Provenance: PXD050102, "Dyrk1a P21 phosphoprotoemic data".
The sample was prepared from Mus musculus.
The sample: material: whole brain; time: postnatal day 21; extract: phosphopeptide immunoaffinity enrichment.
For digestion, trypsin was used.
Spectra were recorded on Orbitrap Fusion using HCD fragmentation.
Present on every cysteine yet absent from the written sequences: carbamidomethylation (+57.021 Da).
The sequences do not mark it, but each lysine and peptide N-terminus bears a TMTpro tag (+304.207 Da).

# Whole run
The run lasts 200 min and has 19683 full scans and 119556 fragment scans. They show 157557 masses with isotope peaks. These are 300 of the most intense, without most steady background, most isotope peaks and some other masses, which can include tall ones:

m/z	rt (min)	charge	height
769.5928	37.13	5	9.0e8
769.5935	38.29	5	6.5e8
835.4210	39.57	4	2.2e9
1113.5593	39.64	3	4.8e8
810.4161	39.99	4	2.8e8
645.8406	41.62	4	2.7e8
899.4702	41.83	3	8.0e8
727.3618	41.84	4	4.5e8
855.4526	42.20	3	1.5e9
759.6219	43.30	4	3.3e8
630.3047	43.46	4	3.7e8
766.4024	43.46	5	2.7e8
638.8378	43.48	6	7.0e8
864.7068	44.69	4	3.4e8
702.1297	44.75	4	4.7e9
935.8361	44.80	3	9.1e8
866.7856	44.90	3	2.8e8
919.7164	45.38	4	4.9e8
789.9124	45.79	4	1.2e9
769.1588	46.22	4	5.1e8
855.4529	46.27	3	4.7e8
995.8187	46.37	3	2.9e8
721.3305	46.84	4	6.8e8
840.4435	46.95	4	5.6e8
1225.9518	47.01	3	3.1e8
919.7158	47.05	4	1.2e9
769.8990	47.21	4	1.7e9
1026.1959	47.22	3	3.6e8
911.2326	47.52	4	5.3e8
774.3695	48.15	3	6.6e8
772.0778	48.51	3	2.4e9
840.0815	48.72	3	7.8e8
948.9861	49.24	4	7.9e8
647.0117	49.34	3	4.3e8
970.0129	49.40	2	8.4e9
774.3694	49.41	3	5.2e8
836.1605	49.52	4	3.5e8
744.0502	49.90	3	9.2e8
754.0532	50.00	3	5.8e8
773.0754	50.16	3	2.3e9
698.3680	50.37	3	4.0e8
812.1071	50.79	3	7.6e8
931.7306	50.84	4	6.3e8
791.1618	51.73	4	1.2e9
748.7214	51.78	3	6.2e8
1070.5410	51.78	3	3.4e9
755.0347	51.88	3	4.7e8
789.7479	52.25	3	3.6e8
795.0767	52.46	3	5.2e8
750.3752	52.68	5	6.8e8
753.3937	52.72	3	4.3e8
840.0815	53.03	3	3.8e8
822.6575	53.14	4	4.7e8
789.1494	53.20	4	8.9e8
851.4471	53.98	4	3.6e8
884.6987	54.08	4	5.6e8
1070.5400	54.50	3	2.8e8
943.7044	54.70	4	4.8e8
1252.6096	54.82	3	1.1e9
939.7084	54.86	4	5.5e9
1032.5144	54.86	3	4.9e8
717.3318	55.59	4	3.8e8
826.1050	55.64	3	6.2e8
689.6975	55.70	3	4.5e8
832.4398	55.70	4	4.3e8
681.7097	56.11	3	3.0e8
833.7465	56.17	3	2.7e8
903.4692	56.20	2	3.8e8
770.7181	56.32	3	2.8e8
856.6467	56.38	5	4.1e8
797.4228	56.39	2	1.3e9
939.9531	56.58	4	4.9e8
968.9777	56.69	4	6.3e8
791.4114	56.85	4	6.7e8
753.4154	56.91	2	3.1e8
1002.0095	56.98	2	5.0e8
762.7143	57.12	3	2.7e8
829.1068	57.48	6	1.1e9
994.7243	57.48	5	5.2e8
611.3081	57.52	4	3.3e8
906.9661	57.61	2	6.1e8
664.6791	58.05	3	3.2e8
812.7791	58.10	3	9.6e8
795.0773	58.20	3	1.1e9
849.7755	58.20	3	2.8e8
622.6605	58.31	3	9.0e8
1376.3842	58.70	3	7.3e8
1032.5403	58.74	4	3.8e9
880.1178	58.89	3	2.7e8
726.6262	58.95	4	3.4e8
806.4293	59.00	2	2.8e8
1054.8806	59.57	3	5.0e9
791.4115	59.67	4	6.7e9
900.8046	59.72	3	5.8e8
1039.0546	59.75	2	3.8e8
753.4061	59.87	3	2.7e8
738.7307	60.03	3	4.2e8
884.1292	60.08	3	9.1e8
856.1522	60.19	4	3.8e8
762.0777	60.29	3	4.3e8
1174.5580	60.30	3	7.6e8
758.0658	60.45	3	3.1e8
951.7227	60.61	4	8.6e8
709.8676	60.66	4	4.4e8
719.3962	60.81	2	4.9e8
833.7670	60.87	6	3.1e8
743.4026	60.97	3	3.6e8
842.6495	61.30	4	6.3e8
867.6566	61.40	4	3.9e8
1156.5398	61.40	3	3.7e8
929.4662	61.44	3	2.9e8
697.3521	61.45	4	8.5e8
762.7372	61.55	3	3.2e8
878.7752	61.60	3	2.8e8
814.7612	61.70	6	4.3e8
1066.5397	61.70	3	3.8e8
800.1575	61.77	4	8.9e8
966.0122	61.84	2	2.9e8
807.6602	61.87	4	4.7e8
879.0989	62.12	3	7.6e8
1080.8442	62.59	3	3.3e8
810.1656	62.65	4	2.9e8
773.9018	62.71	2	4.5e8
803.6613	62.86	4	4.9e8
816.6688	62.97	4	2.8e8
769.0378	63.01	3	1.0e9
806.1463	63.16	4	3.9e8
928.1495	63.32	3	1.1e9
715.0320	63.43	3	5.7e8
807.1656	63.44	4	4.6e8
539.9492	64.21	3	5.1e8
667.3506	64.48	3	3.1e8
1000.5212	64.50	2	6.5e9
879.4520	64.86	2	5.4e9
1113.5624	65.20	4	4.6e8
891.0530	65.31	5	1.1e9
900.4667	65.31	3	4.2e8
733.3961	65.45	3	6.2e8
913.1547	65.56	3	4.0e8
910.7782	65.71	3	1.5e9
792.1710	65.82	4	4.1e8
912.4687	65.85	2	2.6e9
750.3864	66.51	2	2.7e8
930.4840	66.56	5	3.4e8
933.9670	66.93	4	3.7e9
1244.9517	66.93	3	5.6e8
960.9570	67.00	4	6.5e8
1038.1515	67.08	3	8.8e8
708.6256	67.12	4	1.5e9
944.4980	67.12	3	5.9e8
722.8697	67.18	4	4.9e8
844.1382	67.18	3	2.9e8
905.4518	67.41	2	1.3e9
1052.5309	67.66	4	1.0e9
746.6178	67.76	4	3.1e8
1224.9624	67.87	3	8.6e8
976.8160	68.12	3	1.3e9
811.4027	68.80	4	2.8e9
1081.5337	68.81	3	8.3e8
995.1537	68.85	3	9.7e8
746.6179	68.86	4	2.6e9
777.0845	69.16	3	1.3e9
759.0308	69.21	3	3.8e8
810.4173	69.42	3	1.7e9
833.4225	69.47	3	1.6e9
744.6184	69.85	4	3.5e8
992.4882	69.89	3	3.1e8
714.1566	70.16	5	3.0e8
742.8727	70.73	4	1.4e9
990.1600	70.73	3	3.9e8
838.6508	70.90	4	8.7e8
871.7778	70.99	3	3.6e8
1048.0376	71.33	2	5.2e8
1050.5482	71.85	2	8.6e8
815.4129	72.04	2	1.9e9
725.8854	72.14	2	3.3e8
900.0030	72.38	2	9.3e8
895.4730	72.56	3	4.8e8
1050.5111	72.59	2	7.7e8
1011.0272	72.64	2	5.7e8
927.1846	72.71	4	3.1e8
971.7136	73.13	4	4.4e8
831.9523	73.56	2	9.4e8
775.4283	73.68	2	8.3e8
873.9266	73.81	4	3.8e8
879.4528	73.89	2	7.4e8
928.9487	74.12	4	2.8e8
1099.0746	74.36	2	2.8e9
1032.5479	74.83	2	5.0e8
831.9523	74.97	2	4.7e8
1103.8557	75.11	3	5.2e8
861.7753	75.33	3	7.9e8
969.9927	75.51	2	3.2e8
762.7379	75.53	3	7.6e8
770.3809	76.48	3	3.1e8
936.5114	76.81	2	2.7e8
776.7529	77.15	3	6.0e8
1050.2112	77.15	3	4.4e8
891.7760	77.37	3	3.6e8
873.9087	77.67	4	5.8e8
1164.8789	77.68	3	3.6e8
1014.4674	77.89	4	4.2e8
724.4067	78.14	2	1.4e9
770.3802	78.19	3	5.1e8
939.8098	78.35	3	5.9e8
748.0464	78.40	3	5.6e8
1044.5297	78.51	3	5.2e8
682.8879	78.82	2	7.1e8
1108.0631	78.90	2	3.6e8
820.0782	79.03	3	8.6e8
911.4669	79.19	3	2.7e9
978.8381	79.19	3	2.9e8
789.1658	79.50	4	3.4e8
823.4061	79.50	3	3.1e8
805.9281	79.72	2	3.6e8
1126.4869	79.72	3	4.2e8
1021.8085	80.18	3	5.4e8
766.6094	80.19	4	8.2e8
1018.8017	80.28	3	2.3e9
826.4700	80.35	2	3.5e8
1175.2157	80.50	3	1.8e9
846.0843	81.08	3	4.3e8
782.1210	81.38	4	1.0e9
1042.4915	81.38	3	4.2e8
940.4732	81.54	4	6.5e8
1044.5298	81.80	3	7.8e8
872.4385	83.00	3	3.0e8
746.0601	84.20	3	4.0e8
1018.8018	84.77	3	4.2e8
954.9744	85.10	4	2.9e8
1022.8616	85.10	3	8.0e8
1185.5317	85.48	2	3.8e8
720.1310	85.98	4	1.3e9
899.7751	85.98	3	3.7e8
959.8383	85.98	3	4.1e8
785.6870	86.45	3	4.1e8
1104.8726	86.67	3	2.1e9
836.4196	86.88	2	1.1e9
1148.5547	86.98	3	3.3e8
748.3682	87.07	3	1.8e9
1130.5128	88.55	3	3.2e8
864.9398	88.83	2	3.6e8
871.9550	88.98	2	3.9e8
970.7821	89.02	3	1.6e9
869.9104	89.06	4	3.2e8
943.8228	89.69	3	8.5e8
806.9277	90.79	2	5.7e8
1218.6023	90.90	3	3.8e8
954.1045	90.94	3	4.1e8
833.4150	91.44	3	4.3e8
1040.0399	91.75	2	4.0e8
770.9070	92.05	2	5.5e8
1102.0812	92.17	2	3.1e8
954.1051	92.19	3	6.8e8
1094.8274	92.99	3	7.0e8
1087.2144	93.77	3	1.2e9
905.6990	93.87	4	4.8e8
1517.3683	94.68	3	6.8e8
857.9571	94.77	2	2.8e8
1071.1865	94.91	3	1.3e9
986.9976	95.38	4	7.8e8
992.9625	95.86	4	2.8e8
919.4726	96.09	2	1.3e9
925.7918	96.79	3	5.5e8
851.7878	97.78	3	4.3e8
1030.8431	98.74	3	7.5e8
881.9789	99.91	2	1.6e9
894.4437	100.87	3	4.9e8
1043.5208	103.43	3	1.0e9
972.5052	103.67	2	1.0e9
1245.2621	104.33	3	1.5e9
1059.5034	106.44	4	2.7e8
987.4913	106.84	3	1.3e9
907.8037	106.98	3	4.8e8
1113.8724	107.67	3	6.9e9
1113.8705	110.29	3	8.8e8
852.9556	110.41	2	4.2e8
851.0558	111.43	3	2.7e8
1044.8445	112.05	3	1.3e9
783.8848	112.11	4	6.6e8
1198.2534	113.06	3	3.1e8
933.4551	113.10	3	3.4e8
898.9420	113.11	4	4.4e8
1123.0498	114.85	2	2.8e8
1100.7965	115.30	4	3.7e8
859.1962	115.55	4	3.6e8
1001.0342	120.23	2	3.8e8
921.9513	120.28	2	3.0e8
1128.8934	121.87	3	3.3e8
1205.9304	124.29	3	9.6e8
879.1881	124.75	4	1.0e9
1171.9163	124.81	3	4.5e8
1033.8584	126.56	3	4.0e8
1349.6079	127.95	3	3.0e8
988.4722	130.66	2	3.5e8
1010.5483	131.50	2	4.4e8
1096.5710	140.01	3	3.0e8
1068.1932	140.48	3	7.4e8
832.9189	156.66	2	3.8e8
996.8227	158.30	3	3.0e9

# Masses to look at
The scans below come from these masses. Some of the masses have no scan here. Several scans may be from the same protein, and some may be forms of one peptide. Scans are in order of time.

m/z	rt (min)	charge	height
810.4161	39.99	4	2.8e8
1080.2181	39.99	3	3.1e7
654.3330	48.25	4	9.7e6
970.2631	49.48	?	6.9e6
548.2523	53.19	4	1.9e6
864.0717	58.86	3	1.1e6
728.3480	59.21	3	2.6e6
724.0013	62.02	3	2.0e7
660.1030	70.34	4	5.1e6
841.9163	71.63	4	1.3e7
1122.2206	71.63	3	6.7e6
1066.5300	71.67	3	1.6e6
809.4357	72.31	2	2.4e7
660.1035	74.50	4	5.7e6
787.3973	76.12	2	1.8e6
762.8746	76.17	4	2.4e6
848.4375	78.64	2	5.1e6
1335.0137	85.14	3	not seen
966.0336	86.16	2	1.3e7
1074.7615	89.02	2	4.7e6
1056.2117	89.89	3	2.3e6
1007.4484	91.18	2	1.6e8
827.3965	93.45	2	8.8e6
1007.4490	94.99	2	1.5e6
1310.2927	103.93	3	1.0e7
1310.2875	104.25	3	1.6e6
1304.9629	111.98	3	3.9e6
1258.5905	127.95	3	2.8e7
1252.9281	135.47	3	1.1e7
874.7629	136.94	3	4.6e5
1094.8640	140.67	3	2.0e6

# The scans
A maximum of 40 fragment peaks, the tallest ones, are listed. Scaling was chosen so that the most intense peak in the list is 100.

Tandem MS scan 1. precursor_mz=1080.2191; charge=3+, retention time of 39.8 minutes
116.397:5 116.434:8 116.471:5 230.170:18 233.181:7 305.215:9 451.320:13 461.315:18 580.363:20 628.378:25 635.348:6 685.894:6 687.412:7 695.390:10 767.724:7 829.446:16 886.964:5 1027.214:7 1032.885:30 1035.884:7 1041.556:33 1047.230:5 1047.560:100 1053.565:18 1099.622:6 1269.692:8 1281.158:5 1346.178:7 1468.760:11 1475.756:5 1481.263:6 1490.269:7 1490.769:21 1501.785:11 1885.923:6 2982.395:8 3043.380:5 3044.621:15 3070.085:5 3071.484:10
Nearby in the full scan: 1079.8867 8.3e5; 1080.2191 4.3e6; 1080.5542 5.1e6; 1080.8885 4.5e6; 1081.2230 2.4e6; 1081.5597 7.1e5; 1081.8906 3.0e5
Proposed peptides:
  RPEAVQNTS[+79.9663]VDASEDQKDEK	85%
  RPEAVQNT[+79.9663]SVDASEDQKDEK	15%
Fragment matches (first sequence):
451.320 y1
580.363 y2
695.390 y3
628.378 y5^2+
685.894 y6^2+
829.446 y9^2+
886.964 y10^2+
461.315 b1
687.412 b3
1099.622 b7
1269.692 b9-98
635.348 b9-98^2+
1885.923 b15-98
1281.158 b18-98^2+
1047.560 p-98^3+
305.215 cleaved tag

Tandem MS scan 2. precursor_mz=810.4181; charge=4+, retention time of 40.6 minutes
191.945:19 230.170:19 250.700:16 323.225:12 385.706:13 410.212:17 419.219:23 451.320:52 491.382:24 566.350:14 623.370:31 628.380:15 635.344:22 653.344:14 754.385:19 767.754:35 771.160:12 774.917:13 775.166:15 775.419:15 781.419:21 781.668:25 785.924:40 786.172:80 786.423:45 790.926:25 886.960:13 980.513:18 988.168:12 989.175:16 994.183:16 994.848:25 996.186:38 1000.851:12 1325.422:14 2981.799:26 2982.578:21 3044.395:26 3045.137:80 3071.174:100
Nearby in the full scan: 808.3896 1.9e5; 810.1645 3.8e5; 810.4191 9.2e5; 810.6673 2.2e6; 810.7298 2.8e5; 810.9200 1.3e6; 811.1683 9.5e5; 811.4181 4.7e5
Proposed peptides:
  RPEAVQNTS[+79.9663]VDASEDQKDEK	40%
  RPEAVQNT[+79.9663]SVDASEDQKDEK	20%
Fragment matches (first sequence):
451.320 y1
628.380 y5^2+
886.960 y10^2+
635.344 b9-98^2+
785.924 p-98^4+
786.172 p-98^4+ M+1
786.423 p-98^4+ M+2

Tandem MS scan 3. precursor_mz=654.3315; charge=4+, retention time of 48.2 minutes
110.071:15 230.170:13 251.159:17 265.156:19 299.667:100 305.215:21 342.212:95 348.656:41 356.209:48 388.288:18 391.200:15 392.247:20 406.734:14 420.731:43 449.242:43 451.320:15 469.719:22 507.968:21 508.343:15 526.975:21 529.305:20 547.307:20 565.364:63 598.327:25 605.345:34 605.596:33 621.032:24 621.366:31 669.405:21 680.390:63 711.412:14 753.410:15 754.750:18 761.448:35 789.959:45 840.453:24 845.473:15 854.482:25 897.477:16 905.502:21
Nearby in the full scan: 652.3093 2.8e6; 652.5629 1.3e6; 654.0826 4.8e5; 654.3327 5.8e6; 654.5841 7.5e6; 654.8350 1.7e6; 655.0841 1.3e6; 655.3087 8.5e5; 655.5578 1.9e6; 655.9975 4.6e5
Proposed peptides: none found

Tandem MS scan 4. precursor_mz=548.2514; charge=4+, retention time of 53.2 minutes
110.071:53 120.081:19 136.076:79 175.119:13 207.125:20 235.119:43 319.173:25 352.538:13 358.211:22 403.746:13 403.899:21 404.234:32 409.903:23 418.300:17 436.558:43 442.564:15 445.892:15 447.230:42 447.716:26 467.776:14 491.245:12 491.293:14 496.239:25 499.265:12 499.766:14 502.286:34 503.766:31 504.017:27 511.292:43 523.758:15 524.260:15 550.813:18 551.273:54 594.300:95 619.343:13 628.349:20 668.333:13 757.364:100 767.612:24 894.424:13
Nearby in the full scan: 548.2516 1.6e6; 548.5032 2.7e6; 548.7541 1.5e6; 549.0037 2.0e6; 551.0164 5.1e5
Proposed peptides:
  IYRS[+79.9663]QS[+79.9663]PHYFQSGR	98%
Fragment matches:
175.119 y1
319.173 y3
447.230 y4
594.300 y5
757.364 y6
894.424 y7
447.716 y7^2+
496.239 y8^2+
418.300 b1
403.746 b4-98^2+
467.776 b5-98^2+
551.273 b6-98^2+
668.333 b8-98^2+
523.758 p-98^4+
207.125 int(PH-28)
235.119 int(PH)
110.071 imm H
120.081 imm F
136.076 imm Y

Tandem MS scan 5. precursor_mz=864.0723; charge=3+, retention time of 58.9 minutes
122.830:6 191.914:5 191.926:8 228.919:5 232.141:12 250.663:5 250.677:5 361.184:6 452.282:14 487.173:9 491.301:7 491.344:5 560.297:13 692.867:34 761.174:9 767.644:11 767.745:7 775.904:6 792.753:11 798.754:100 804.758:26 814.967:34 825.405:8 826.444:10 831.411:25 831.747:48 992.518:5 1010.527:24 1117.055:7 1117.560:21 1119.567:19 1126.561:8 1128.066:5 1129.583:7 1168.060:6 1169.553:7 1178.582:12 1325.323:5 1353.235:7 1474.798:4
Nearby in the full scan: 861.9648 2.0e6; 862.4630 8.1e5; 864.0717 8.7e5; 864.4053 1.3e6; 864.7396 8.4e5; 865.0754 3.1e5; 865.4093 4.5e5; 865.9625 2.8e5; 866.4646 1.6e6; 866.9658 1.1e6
Proposed peptides:
  SGGGSGGGAARPVS[+79.9663]PSPSVLS[+79.9663]EGR	25%
  SGGGSGGGAARPVS[+79.9663]PSPS[+79.9663]VLSEGR	20%
  SGGGSGGGAARPVS[+79.9663]PS[+79.9663]PSVLSEGR	10%
Fragment matches (first sequence):
232.141 y2
361.184 y3
1119.567 b11
560.297 b11^2+
826.444 y8-98
1010.527 y10-98
692.867 b14-98^2+
831.411 p-98^3+
831.747 p-98^3+ M+1

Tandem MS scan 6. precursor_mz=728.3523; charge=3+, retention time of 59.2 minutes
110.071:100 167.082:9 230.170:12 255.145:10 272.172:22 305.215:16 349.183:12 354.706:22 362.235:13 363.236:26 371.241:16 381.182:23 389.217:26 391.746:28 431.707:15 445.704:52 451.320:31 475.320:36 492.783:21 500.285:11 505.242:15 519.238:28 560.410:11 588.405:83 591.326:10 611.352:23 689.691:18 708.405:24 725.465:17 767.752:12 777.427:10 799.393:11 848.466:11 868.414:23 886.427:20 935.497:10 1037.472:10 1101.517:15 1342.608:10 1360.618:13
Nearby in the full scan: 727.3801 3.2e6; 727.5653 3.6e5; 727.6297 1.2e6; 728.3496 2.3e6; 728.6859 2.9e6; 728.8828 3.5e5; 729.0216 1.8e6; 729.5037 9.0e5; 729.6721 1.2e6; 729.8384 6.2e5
Proposed peptides:
  HGM[+15.9949]DEFISAS[+79.9663]PCK	90%
Fragment matches:
451.320 y1
611.352 y2
708.405 y3
354.706 y3^2+
381.182 b4^2+
445.704 b5^2+
1037.472 b6
519.238 b6^2+
777.427 y4-98
389.217 y4-98^2+
848.466 y5-98
935.497 y6-98
110.071 imm H
305.215 cleaved tag

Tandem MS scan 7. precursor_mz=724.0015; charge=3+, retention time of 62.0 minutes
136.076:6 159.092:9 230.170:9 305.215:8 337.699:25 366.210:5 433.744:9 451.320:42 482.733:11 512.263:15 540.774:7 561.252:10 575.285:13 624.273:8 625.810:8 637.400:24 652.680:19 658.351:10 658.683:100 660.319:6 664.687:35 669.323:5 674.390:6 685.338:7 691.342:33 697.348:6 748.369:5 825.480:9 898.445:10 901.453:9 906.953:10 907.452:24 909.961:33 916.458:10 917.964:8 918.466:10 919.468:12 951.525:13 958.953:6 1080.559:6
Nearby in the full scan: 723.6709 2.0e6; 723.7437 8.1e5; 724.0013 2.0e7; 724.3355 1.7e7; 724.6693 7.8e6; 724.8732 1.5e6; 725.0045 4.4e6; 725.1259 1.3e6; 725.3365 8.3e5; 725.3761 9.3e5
Proposed peptides:
  RSGS[+79.9663]GYEGS[+79.9663]TSWK	55%
  RS[+79.9663]GSGYEGS[+79.9663]TSWK	40%
Fragment matches (first sequence):
451.320 y1
637.400 y2
825.480 y4
561.252 b7^2+
951.525 y6-98
674.390 b4-98
337.699 b4-98^2+
366.210 b5-98^2+
512.263 b7-98^2+
1080.559 b8-98
540.774 b8-98^2+
624.273 b9-98^2+
691.342 p-98^3+
136.076 imm Y
159.092 imm W
305.215 cleaved tag

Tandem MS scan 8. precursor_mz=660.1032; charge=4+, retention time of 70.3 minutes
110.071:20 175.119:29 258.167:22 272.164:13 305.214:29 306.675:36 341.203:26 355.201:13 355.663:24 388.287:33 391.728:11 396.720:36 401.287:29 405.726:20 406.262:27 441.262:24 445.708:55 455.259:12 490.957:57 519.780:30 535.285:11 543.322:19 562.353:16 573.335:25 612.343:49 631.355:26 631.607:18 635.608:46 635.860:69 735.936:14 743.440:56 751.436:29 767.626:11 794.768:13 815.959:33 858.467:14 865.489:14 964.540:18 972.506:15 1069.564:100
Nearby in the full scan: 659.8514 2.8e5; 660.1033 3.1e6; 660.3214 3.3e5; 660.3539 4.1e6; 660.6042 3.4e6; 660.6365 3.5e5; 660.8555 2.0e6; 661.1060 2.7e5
Proposed peptides:
  THSPT[+79.9663]VEKPNN[+0.9840]GLGDIIR	90%
Fragment matches:
175.119 y1
401.287 y3
573.335 y5
743.440 y7
858.467 y8
972.506 y9
1069.564 y10
535.285 y10^2+
751.436 y11^2+
815.959 y12^2+
865.489 y13^2+
406.262 b1
543.322 b2
272.164 b2^2+
612.343 b3-18
306.675 b3-18^2+
355.201 b4-18^2+
405.726 b5-98^2+
445.708 b5-18^2+
455.259 b6-98^2+
519.780 b7-98^2+
735.936 b8-98^2+
635.608 p-98^4+
562.353 int(EK)
110.071 imm H
305.214 cleaved tag
635.860 p-98^4+ M+1

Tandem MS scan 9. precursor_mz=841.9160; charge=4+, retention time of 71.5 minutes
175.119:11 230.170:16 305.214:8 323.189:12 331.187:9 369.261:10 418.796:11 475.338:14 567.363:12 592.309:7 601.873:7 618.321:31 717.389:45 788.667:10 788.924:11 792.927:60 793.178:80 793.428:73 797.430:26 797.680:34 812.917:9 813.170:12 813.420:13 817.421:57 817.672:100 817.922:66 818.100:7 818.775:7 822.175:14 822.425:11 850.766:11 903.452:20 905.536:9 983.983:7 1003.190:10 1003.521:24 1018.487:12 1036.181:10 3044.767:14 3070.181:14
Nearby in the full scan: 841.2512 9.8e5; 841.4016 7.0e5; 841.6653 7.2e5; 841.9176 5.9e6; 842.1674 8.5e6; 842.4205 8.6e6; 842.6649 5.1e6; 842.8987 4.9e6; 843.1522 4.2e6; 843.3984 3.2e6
Proposed peptides:
  KVLS[+79.9663]DS[+79.9663]EEEEKDADVPGTSTR	99%
Fragment matches:
175.119 y1
618.321 y6
717.389 y7
903.452 y9
1018.487 y10
983.983 y15^2+
369.261 b1^2+
418.796 b2^2+
475.338 b3^2+
567.363 b5-98^2+
817.421 p-98^4+
305.214 cleaved tag
817.672 p-98^4+ M+1
817.922 p-98^4+ M+2

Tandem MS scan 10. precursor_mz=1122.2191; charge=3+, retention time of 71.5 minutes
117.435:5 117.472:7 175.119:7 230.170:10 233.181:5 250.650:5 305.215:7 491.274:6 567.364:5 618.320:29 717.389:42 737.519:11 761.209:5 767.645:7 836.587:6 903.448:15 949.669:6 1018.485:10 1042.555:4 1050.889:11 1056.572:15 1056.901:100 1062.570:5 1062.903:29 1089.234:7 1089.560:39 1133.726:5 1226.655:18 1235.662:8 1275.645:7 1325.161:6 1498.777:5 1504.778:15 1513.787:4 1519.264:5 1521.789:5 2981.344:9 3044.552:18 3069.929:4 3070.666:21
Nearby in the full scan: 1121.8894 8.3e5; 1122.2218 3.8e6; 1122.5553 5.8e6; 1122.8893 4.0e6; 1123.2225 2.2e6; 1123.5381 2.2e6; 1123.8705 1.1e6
The same neutral mass as scan 9, in a different charge state and at about the same time. Shared peaks include scan 9's y1, y6, y7, y9 and y10.
Proposed peptides:
  KVLS[+79.9663]DS[+79.9663]EEEEKDADVPGTSTR	90%
Fragment matches:
175.119 y1
618.320 y6
717.389 y7
903.448 y9
1018.485 y10
737.519 b1
836.587 b2
949.669 b3
1133.726 b5-98
567.364 b5-98^2+
1275.645 b14-98^2+
1089.560 p-98^3+
305.215 cleaved tag

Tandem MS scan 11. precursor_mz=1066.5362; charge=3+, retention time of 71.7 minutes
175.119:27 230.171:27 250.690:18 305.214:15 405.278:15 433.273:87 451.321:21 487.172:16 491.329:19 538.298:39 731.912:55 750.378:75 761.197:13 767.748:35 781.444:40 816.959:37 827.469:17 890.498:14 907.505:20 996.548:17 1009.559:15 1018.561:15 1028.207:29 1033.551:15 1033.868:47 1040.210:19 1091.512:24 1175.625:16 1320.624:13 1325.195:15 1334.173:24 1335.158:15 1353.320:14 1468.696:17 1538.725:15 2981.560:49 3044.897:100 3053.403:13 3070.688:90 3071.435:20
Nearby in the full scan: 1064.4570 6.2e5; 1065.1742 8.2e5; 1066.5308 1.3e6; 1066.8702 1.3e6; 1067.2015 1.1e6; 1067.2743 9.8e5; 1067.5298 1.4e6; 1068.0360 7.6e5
Proposed peptides:
  QPNKQEEVAFTQGSAGS[+79.9663]PDTVYR	85%
  QPNKQEEVAFTQGS[+79.9663]AGSPDTVYR	5%
Fragment matches (first sequence):
175.119 y1
538.298 y4
750.378 y6
433.273 b1
731.912 b7^2+
781.444 b8^2+
816.959 b9^2+
890.498 b10^2+
1033.551 b13^2+
1091.512 y11-98
1320.624 y13-98
1538.725 y15-98
1334.173 y22-98^2+
1175.625 b17-98^2+
405.278 a1
1033.868 p-98^3+
305.214 cleaved tag

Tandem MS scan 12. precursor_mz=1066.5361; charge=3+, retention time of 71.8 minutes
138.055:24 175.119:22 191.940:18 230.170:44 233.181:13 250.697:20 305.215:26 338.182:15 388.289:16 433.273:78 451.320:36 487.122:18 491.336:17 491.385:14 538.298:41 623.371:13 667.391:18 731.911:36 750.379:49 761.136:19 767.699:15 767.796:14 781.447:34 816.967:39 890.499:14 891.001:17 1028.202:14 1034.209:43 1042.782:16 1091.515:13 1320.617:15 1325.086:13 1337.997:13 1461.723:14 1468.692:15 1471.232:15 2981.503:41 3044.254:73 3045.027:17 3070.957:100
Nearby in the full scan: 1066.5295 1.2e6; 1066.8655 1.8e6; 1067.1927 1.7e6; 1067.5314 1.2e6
Same precursor as scan 11 and at about the same time. Recurring here: scan 11's b1, b7^2+, b8^2+, b9^2+, b10^2+, y1, y4 and y6.
Proposed peptides:
  QPNKQEEVAFTQGSAGS[+79.9663]PDTVYR	90%
  QPNKQEEVAFTQGS[+79.9663]AGSPDTVYR	5%
Fragment matches (first sequence):
175.119 y1
338.182 y2
538.298 y4
750.379 y6
433.273 b1
667.391 b6^2+
731.911 b7^2+
781.447 b8^2+
816.967 b9^2+
890.499 b10^2+
1091.515 y11-98
1320.617 y13-98
305.215 cleaved tag
891.001 b10^2+ M+1

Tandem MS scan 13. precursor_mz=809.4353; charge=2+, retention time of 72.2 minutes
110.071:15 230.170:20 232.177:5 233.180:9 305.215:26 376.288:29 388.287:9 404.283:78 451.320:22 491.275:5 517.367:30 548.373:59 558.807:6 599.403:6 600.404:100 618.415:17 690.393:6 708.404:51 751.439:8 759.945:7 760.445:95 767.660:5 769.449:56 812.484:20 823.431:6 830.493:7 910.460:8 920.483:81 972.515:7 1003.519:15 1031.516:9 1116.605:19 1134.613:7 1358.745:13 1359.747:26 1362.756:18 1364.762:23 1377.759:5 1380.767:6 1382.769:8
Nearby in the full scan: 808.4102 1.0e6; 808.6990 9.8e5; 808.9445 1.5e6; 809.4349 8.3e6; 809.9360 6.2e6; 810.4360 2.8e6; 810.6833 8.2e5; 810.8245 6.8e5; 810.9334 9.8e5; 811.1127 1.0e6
Proposed peptides:
  VLT[+79.9663]PDCPK	99%
Fragment matches:
451.320 y1
548.373 y2
708.404 y3
823.431 y4
920.483 y5
404.283 b1
517.367 b2
910.460 b5
690.393 y3-18
1003.519 y6-98
1116.605 y7-98
558.807 y7-98^2+
600.404 b3-98
812.484 b5-98
972.515 b6-98
376.288 a1
760.445 p-98^2+
305.215 cleaved tag

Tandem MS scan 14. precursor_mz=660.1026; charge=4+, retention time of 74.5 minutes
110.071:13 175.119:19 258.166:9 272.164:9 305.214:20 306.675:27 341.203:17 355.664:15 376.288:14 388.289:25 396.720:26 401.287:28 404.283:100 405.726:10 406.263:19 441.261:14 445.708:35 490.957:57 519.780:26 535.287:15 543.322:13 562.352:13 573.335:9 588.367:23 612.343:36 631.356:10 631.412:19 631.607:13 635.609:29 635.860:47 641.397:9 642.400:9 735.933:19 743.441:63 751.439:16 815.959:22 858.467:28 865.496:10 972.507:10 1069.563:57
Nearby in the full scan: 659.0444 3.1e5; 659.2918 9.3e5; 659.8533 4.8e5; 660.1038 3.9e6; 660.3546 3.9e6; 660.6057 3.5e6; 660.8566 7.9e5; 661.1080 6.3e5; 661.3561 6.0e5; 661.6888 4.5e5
The same precursor as scan 8, but 4 min later. A modification may sit on another residue here, which would move the fragments between the two sites. Recurring here: scan 8's y7, y8, y9, y10, y10^2+, y11^2+, y12^2+ and y13^2+.
Proposed peptides:
  THS[+79.9663]PTVEKPNN[+0.9840]GLGDIIR	90%
Fragment matches:
175.119 y1
401.287 y3
573.335 y5
743.441 y7
858.467 y8
972.507 y9
1069.563 y10
535.287 y10^2+
751.439 y11^2+
815.959 y12^2+
865.496 y13^2+
406.263 b1
543.322 b2
272.164 b2^2+
355.664 b3^2+
612.343 b3-98
306.675 b3-98^2+
405.726 b5-98^2+
445.708 b5-18^2+
519.780 b7-98^2+
735.933 b8-98^2+
635.609 p-98^4+
562.352 int(EK)
110.071 imm H
305.214 cleaved tag
635.860 p-98^4+ M+1

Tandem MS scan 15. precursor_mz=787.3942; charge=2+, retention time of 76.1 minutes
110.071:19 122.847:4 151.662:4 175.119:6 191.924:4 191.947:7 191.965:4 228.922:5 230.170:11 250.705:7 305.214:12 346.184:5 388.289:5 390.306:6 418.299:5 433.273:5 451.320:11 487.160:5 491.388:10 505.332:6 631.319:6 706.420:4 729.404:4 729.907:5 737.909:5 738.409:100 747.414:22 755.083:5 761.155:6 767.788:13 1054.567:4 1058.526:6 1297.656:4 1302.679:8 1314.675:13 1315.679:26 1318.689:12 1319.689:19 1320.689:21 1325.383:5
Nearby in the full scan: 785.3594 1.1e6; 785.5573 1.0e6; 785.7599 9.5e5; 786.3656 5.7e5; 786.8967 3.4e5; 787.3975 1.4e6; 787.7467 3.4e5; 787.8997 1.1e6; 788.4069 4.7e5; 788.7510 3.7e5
Proposed peptides:
  LSITGS[+79.9663]VGENGR	35%
  LSIT[+79.9663]GSVGENGR	25%
Fragment matches (first sequence):
175.119 y1
346.184 y3
631.319 y6
418.299 b1
505.332 b2
1058.526 y11-98
390.306 a1
738.409 p-98^2+
305.214 cleaved tag

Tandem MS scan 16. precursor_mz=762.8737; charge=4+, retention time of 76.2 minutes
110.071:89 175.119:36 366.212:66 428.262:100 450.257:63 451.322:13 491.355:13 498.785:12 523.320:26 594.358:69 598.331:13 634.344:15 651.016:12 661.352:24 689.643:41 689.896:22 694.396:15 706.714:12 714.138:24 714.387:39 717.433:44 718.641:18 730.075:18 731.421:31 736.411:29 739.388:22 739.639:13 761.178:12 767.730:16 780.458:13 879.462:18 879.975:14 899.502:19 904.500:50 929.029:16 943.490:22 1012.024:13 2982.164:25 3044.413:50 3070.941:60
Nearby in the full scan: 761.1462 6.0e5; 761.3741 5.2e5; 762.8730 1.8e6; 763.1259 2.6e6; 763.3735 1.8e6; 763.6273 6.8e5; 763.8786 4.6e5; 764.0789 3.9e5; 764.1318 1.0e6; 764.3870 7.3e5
Proposed peptides:
  FAAHVS[+79.9663]PAQGS[+79.9663]PKPAPAAS[+79.9663]PGVR	95%
Fragment matches:
175.119 y1
428.262 y4
523.320 b2
594.358 b3
731.421 b4
366.212 b4^2+
736.411 y8-98
904.500 y10-98
717.433 y12-98^2+
899.502 b6-98
450.257 b6-98^2+
498.785 b7-98^2+
598.331 b9-98^2+
110.071 imm H

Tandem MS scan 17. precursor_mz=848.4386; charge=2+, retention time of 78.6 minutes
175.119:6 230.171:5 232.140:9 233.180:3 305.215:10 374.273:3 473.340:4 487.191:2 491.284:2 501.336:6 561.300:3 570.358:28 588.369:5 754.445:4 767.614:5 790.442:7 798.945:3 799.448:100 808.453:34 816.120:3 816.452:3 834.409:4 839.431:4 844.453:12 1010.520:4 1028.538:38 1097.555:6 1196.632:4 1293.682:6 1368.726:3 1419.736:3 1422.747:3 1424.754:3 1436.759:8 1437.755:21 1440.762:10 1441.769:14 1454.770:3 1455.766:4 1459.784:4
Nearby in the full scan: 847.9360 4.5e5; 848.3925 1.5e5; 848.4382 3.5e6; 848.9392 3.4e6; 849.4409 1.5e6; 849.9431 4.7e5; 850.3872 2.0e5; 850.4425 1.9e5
Proposed peptides:
  PVS[+79.9663]PSPSVLSEGR	95%
Fragment matches:
175.119 y1
232.140 y2
561.300 y5
844.453 y8
1028.538 y10
501.336 b2
1010.520 y10-18
1097.555 y11-98
1196.632 y12-98
570.358 b3-98
754.445 b5-98
834.409 b5-18
374.273 a1
473.340 a2
799.448 p-98^2+
839.431 p-18^2+
305.215 cleaved tag

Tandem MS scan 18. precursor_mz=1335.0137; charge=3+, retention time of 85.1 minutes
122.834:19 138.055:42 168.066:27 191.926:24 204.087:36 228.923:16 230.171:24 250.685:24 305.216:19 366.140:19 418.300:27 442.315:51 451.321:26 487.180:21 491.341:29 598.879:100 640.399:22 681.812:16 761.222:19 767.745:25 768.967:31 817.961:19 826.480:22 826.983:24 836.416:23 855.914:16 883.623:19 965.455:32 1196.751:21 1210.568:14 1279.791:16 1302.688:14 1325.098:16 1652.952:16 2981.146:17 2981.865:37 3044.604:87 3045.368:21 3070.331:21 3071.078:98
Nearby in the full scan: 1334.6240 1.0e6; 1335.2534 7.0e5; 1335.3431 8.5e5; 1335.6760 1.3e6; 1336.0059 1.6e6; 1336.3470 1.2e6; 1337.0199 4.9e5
Proposed peptides:
  ICEEETGSTSIQAADSTAVNGSIT[+79.9663]PTDKK	90%
Fragment matches:
451.321 y1
883.623 y2
442.315 y2^2+
1196.751 y5
598.879 y5^2+
817.961 y9^2+
418.300 b1
836.416 b4
965.455 b5
1210.568 b8
1279.791 y6-98
640.399 y6-98^2+
768.967 y9-98^2+
305.216 cleaved tag

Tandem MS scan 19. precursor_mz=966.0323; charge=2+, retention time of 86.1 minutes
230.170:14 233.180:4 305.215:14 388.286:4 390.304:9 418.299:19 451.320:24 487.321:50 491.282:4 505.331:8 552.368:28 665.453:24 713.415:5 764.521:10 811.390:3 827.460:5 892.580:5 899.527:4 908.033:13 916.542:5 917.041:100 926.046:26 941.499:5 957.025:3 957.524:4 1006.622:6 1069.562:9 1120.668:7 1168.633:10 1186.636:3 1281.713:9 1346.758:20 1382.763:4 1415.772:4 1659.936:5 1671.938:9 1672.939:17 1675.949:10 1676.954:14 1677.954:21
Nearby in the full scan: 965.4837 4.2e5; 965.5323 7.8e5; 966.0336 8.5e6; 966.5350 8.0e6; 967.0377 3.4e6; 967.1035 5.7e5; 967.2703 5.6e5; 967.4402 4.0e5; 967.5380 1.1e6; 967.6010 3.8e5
Proposed peptides:
  LS[+79.9663]PENNQVLTK	99%
Fragment matches:
451.320 y1
552.368 y2
665.453 y3
764.521 y4
892.580 y5
1006.622 y6
1120.668 y7
1346.758 y9
418.299 b1
811.390 b4
1415.772 y10-98
487.321 b2-98
713.415 b4-98
827.460 b5-98
941.499 b6-98
1069.562 b7-98
1168.633 b8-98
1281.713 b9-98
1382.763 b10-98
390.304 a1
917.041 p-98^2+
957.025 p-18^2+
957.524 p-17^2+
305.215 cleaved tag

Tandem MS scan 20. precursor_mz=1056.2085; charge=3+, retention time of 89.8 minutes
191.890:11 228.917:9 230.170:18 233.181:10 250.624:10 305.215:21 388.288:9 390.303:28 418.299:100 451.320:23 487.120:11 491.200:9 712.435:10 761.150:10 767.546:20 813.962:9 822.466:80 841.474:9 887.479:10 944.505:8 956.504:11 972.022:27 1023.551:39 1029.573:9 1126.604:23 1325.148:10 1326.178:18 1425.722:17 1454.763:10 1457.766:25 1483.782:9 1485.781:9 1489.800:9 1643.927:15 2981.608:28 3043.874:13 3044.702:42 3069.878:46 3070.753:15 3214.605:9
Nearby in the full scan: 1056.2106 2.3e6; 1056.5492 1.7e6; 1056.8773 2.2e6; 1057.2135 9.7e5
Proposed peptides:
  LPENEGIS[+79.9663]PSDPASKDENFK	90%
Fragment matches:
451.320 y1
712.435 y3
841.474 y4
956.504 y5
1643.927 y9
822.466 y9^2+
972.022 y12^2+
418.299 b1
887.479 b5
944.505 b6
1326.178 y19-98^2+
1126.604 b8-98
1425.722 b11-98
390.303 a1
1023.551 p-98^3+
305.215 cleaved tag

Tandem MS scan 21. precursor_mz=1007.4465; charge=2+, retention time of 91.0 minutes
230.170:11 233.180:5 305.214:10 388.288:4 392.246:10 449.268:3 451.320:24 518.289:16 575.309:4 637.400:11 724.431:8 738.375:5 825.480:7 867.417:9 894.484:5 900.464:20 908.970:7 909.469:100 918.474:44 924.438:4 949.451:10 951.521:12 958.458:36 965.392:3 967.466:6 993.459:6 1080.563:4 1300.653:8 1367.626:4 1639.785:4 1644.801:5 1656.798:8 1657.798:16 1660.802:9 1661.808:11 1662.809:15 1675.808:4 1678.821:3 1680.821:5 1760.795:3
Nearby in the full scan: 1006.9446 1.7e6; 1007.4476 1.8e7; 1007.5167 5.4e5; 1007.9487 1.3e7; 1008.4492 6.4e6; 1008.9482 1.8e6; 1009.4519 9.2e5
Proposed peptides:
  SGS[+79.9663]GYEGS[+79.9663]TSWK	95%
Fragment matches:
451.320 y1
637.400 y2
724.431 y3
825.480 y4
392.246 b1
449.268 b2
965.392 b6
951.521 y6-98
1080.563 y7-98
1300.653 y9-98
518.289 b3-98
575.309 b4-98
738.375 b5-98
867.417 b6-98
924.438 b7-98
958.458 p-98^2+
305.214 cleaved tag

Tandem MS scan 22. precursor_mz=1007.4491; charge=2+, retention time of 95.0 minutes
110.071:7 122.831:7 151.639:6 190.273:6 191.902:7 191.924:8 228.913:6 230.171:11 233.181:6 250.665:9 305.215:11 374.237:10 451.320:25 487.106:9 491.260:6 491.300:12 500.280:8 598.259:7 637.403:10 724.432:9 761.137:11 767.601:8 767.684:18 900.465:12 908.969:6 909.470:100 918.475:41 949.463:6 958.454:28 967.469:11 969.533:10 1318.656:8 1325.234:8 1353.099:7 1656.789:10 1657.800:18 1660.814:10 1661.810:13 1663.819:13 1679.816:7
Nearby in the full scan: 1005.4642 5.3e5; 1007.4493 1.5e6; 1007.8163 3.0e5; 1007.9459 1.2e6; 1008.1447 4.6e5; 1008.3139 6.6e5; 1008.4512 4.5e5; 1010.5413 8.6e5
The same precursor as scan 21, but 4 min later. A modification may sit on another residue here, which would move the fragments between the two sites. Shared peaks include scan 21's y1, y2 and y3.
Proposed peptides:
  S[+79.9663]GS[+79.9663]GYEGSTSWK	90%
Fragment matches:
451.320 y1
637.403 y2
724.432 y3
969.533 y6
1318.656 y9
598.259 b3-98
958.454 p-98^2+
305.215 cleaved tag

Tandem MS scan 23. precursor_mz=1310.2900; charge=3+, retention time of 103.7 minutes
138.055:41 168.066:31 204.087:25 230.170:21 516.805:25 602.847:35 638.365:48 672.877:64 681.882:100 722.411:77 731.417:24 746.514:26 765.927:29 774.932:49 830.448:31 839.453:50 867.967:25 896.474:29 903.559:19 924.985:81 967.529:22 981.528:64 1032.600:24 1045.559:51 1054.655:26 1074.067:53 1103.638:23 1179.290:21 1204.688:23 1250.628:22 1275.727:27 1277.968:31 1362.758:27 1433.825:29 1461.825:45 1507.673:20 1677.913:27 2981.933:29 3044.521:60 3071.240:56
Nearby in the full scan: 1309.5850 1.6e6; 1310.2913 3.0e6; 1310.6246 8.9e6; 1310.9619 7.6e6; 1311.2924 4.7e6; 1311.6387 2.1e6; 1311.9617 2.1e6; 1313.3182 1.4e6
Proposed peptides:
  RLTVEEATASVSEGGGLQGITM[+15.9949]KDS[+79.9663]DEEEEG	85%
  RLTVEEATASVSEGGGLQGIT[+79.9663]M[+15.9949]KDSDEEEEG	15%
Fragment matches (first sequence):
903.559 b5
1032.600 b6
516.805 b6^2+
1103.638 b7
1204.688 b8
602.847 b8^2+
1275.727 b9
638.365 b9^2+
1362.758 b10
681.882 b10^2+
1461.825 b11
731.417 b11^2+
774.932 b12^2+
1677.913 b13
839.453 b13^2+
867.967 b14^2+
896.474 b15^2+
924.985 b16^2+
981.528 b17^2+
1045.559 b18^2+
1074.067 b19^2+
672.877 b10-18^2+
722.411 b11-18^2+
765.927 b12-18^2+
830.448 b13-18^2+
1433.825 a11

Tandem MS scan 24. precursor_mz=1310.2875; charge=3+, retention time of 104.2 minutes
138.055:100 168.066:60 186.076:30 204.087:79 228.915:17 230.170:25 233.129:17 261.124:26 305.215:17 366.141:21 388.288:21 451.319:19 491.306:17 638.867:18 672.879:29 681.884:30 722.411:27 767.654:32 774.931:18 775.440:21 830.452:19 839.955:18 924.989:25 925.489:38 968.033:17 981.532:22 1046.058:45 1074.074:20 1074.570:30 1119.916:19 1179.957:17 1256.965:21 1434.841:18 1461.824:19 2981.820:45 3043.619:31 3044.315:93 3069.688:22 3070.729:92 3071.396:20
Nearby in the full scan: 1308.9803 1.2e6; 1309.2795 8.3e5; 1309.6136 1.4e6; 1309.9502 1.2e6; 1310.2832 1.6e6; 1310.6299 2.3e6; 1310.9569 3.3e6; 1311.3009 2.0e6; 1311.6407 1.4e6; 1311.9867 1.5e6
Proposed peptides:
  RLTVEEATASVSEGGGLQGITM[+15.9949]KDS[+79.9663]DEEEEG	45%
  RLTVEEATASVSEGGGLQGIT[+79.9663]M[+15.9949]KDSDEEEEG	10%
Fragment matches (first sequence):
681.884 b10^2+
1461.824 b11
774.931 b12^2+
924.989 b16^2+
981.532 b17^2+
1074.074 b19^2+
672.879 b10-18^2+
722.411 b11-18^2+
830.452 b13-18^2+
305.215 cleaved tag
775.440 b12^2+ M+1
925.489 b16^2+ M+1
1074.570 b19^2+ M+1

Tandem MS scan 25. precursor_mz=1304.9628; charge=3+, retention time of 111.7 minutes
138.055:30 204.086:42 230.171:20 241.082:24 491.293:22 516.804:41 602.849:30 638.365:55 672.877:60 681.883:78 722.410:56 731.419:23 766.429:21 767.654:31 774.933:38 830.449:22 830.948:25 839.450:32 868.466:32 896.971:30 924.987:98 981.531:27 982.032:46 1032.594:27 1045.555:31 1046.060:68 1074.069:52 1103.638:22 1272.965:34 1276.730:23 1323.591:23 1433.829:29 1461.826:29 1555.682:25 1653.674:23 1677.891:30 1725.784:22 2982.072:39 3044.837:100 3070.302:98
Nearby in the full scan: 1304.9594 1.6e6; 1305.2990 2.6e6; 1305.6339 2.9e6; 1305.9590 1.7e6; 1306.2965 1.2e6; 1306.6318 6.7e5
Compared with scan 23, this peptide measures about 15.98 Da lighter. Recurring here: scan 23's b11^2+, b12^2+, b13, b13^2+, b16^2+, b17^2+, b18^2+ and b19^2+.
Proposed peptides:
  RLTVEEATASVSEGGGLQGITMKDS[+79.9663]DEEEEG	85%
Fragment matches:
1653.674 y11
1032.594 b6
516.804 b6^2+
1103.638 b7
602.849 b8^2+
638.365 b9^2+
681.883 b10^2+
1461.826 b11
731.419 b11^2+
774.933 b12^2+
1677.891 b13
839.450 b13^2+
924.987 b16^2+
981.531 b17^2+
1045.555 b18^2+
1074.069 b19^2+
1323.591 y9-98
1555.682 y11-98
1725.784 y13-98
672.877 b10-18^2+
722.410 b11-18^2+
766.429 b12-17^2+
830.449 b13-18^2+
830.948 b13-17^2+
1433.829 a11
982.032 b17^2+ M+1
1046.060 b18^2+ M+1

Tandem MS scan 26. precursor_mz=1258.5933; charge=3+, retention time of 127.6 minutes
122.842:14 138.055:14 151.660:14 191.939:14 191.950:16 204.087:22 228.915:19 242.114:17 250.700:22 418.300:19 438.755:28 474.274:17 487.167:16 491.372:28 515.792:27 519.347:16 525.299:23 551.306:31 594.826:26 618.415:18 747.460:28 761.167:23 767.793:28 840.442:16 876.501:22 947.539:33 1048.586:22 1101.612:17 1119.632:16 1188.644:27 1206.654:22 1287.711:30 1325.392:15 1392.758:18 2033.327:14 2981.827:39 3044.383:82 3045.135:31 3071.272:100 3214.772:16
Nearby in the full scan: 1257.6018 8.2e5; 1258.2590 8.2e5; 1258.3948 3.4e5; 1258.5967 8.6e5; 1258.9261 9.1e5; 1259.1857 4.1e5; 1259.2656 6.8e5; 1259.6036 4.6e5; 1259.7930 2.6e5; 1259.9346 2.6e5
Proposed peptides:
  LTVEEATASVSEGGGLQGITM[+15.9949]KDS[+79.9663]DEEEEG picked at isotope +1	50%
  LTVEEATASVSEGGGLQGIT[+79.9663]M[+15.9949]KDSDEEEEG picked at isotope +1	25%
Fragment matches (first sequence):
418.300 b1
519.347 b2
618.415 b3
747.460 b4
876.501 b5
947.539 b6
1048.586 b7
1119.632 b8
1206.654 b9
1392.758 b11
1101.612 b8-18
1188.644 b9-18
1287.711 b10-18

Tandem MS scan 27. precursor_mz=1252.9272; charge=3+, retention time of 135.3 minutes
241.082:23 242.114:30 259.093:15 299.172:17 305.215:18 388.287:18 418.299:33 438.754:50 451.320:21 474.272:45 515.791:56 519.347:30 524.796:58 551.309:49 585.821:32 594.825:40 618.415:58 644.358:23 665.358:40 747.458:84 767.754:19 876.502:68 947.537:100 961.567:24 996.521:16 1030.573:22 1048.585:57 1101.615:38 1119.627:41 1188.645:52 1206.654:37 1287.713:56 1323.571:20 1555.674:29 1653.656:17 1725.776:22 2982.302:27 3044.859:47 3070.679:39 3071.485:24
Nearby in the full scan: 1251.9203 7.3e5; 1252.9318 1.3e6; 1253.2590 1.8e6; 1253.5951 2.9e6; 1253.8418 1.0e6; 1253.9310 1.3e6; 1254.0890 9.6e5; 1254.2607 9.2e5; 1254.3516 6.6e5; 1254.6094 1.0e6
Relative to scan 25, this peptide measures about 156.11 Da lighter. Shared peaks include that scan's y11. Moved by the same mass: that scan's b6 to 876.502 (b5 here), b7 to 947.537 (b6 here).
Proposed peptides:
  LTVEEATASVSEGGGLQGITMKDS[+79.9663]DEEEEG	75%
  LTVEEATASVSEGGGLQGIT[+79.9663]MKDSDEEEEG	10%
Fragment matches (first sequence):
1653.656 y11
418.299 b1
519.347 b2
618.415 b3
747.458 b4
876.502 b5
947.537 b6
1048.585 b7
1119.627 b8
1206.654 b9
1555.674 y11-98
1725.776 y13-98
1030.573 b7-18
1101.615 b8-18
1188.645 b9-18
1287.713 b10-18
241.082 int(EE-18)
259.093 int(EE)
299.172 int(GLQ)
305.215 cleaved tag

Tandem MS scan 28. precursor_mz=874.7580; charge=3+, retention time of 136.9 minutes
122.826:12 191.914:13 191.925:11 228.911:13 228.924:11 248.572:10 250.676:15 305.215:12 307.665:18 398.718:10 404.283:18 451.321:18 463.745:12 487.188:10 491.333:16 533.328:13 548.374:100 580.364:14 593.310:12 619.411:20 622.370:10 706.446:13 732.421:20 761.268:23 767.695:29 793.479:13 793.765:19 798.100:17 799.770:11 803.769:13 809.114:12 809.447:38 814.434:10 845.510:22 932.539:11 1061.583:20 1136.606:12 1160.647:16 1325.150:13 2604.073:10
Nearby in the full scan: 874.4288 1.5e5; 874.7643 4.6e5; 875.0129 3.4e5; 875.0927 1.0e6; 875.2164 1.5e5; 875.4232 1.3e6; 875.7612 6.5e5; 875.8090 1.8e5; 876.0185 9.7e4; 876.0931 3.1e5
Proposed peptides: no confident match

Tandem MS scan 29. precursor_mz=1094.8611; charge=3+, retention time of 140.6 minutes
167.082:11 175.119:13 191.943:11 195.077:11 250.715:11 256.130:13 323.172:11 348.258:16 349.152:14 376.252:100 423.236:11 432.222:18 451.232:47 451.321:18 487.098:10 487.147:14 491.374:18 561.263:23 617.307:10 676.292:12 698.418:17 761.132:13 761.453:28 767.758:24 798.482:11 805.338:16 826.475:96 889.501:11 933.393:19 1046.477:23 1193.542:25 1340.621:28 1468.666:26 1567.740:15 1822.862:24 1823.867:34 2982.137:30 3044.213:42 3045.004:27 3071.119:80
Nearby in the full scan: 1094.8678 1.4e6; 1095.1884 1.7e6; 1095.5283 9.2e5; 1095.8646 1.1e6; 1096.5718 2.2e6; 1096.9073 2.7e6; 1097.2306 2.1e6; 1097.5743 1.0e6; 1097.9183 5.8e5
Proposed peptides:
  APPQQPS[+79.9663]PATTPSAVQFFLQEDEGAER	90%
  APPQQPSPATT[+79.9663]PSAVQFFLQEDEGAER	5%
Fragment matches (first sequence):
175.119 y1
432.222 y4
561.263 y5
676.292 y6
805.338 y7
933.393 y8
1046.477 y9
1193.542 y10
1340.621 y11
1468.666 y12
1567.740 y13
1822.862 y16
376.252 b1
698.418 b4
826.475 b5
348.258 a1
798.482 a5
256.130 int(PSA)
323.172 int(PPQ)
451.232 int(PPQQ)
1823.867 y16 M+1

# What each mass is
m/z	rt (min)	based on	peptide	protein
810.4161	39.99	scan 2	RPEAVQNTS[+79.9663]VDASEDQKDEK (only a guess)	Pde2a, if the peptide is right
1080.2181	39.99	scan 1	RPEAVQNTS[+79.9663]VDASEDQKDEK (site uncertain)	Pde2a
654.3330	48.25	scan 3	unlabelled	-
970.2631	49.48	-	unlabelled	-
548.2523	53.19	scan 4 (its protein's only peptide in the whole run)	IYRS[+79.9663]QS[+79.9663]PHYFQSGR	Gpatch8 (rests on one peptide)
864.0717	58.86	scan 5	SGGGSGGGAARPVS[+79.9663]PSPSVLS[+79.9663]EGR (only a guess)	Cadps2, if the peptide is right
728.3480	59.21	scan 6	HGM[+15.9949]DEFISAS[+79.9663]PCK	Cadps2
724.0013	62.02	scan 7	RSGS[+79.9663]GYEGS[+79.9663]TSWK (site uncertain)	Clec2l
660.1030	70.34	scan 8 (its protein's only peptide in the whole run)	THSPT[+79.9663]VEKPNN[+0.9840]GLGDIIR	Zfyve16 (rests on one peptide)
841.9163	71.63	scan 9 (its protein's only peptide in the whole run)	KVLS[+79.9663]DS[+79.9663]EEEEKDADVPGTSTR	Phip (rests on one peptide)
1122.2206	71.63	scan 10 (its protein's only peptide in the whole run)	KVLS[+79.9663]DS[+79.9663]EEEEKDADVPGTSTR	Phip (rests on one peptide)
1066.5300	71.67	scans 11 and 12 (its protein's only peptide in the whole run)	QPNKQEEVAFTQGSAGS[+79.9663]PDTVYR (site uncertain)	Zfp180 (rests on one peptide)
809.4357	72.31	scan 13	VLT[+79.9663]PDCPK	Gria4
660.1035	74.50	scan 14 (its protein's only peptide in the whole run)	THS[+79.9663]PTVEKPNN[+0.9840]GLGDIIR	Zfyve16 (rests on one peptide)
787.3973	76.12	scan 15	LSITGS[+79.9663]VGENGR (only a guess)	Gria4, if the peptide is right
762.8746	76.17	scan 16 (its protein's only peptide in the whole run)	FAAHVS[+79.9663]PAQGS[+79.9663]PKPAPAAS[+79.9663]PGVR	Tfeb (rests on one peptide)
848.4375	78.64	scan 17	PVS[+79.9663]PSPSVLSEGR	Cadps2
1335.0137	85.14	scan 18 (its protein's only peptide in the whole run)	ICEEETGSTSIQAADSTAVNGSIT[+79.9663]PTDKK	Glyr1 (rests on one peptide)
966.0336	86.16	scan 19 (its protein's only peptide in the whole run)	LS[+79.9663]PENNQVLTK	Taf12 (rests on one peptide)
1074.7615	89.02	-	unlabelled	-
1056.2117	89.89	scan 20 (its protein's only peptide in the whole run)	LPENEGIS[+79.9663]PSDPASKDENFK	Zfyve16 (rests on one peptide)
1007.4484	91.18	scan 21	SGS[+79.9663]GYEGS[+79.9663]TSWK	Clec2l
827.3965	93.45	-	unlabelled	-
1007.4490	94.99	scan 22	S[+79.9663]GS[+79.9663]GYEGSTSWK	Clec2l
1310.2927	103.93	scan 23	RLTVEEATASVSEGGGLQGITM[+15.9949]KDS[+79.9663]DEEEEG (site uncertain)	Cadps2
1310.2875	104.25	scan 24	RLTVEEATASVSEGGGLQGITM[+15.9949]KDS[+79.9663]DEEEEG (only a guess)	Cadps2, if the peptide is right
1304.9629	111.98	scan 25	RLTVEEATASVSEGGGLQGITMKDS[+79.9663]DEEEEG	Cadps2
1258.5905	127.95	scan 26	LTVEEATASVSEGGGLQGITM[+15.9949]KDS[+79.9663]DEEEEG picked at isotope +1 (uncertain)	Cadps2, if the peptide is right
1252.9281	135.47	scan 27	LTVEEATASVSEGGGLQGITMKDS[+79.9663]DEEEEG (site uncertain)	Cadps2
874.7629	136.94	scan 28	unlabelled	-
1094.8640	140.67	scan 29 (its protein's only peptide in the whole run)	APPQQPS[+79.9663]PATTPSAVQFFLQEDEGAER (site uncertain)	Slc4a2 (rests on one peptide)

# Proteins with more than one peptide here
- Scans 6, 17, 23, 25 and 27: 4 peptides of Calcium-dependent secretion activator 2 (Cadps2, Q8BYR5). These scans cover residues 59-71, 629-641 and 1267-1297 of its 1297 residues. Scans 5, 24 and 26 may belong here too.
- Scans 7, 21 and 22: 2 peptides of C-type lectin domain family 2 member L (Clec2l, P0C7M9). These scans cover residues 44-56 of its 211 residues.
- Scans 8, 14 and 20: 2 peptides of Zinc finger FYVE domain-containing protein 16 (Zfyve16, Q80U44). These scans cover residues 303-322 and 904-921 of its 1528 residues.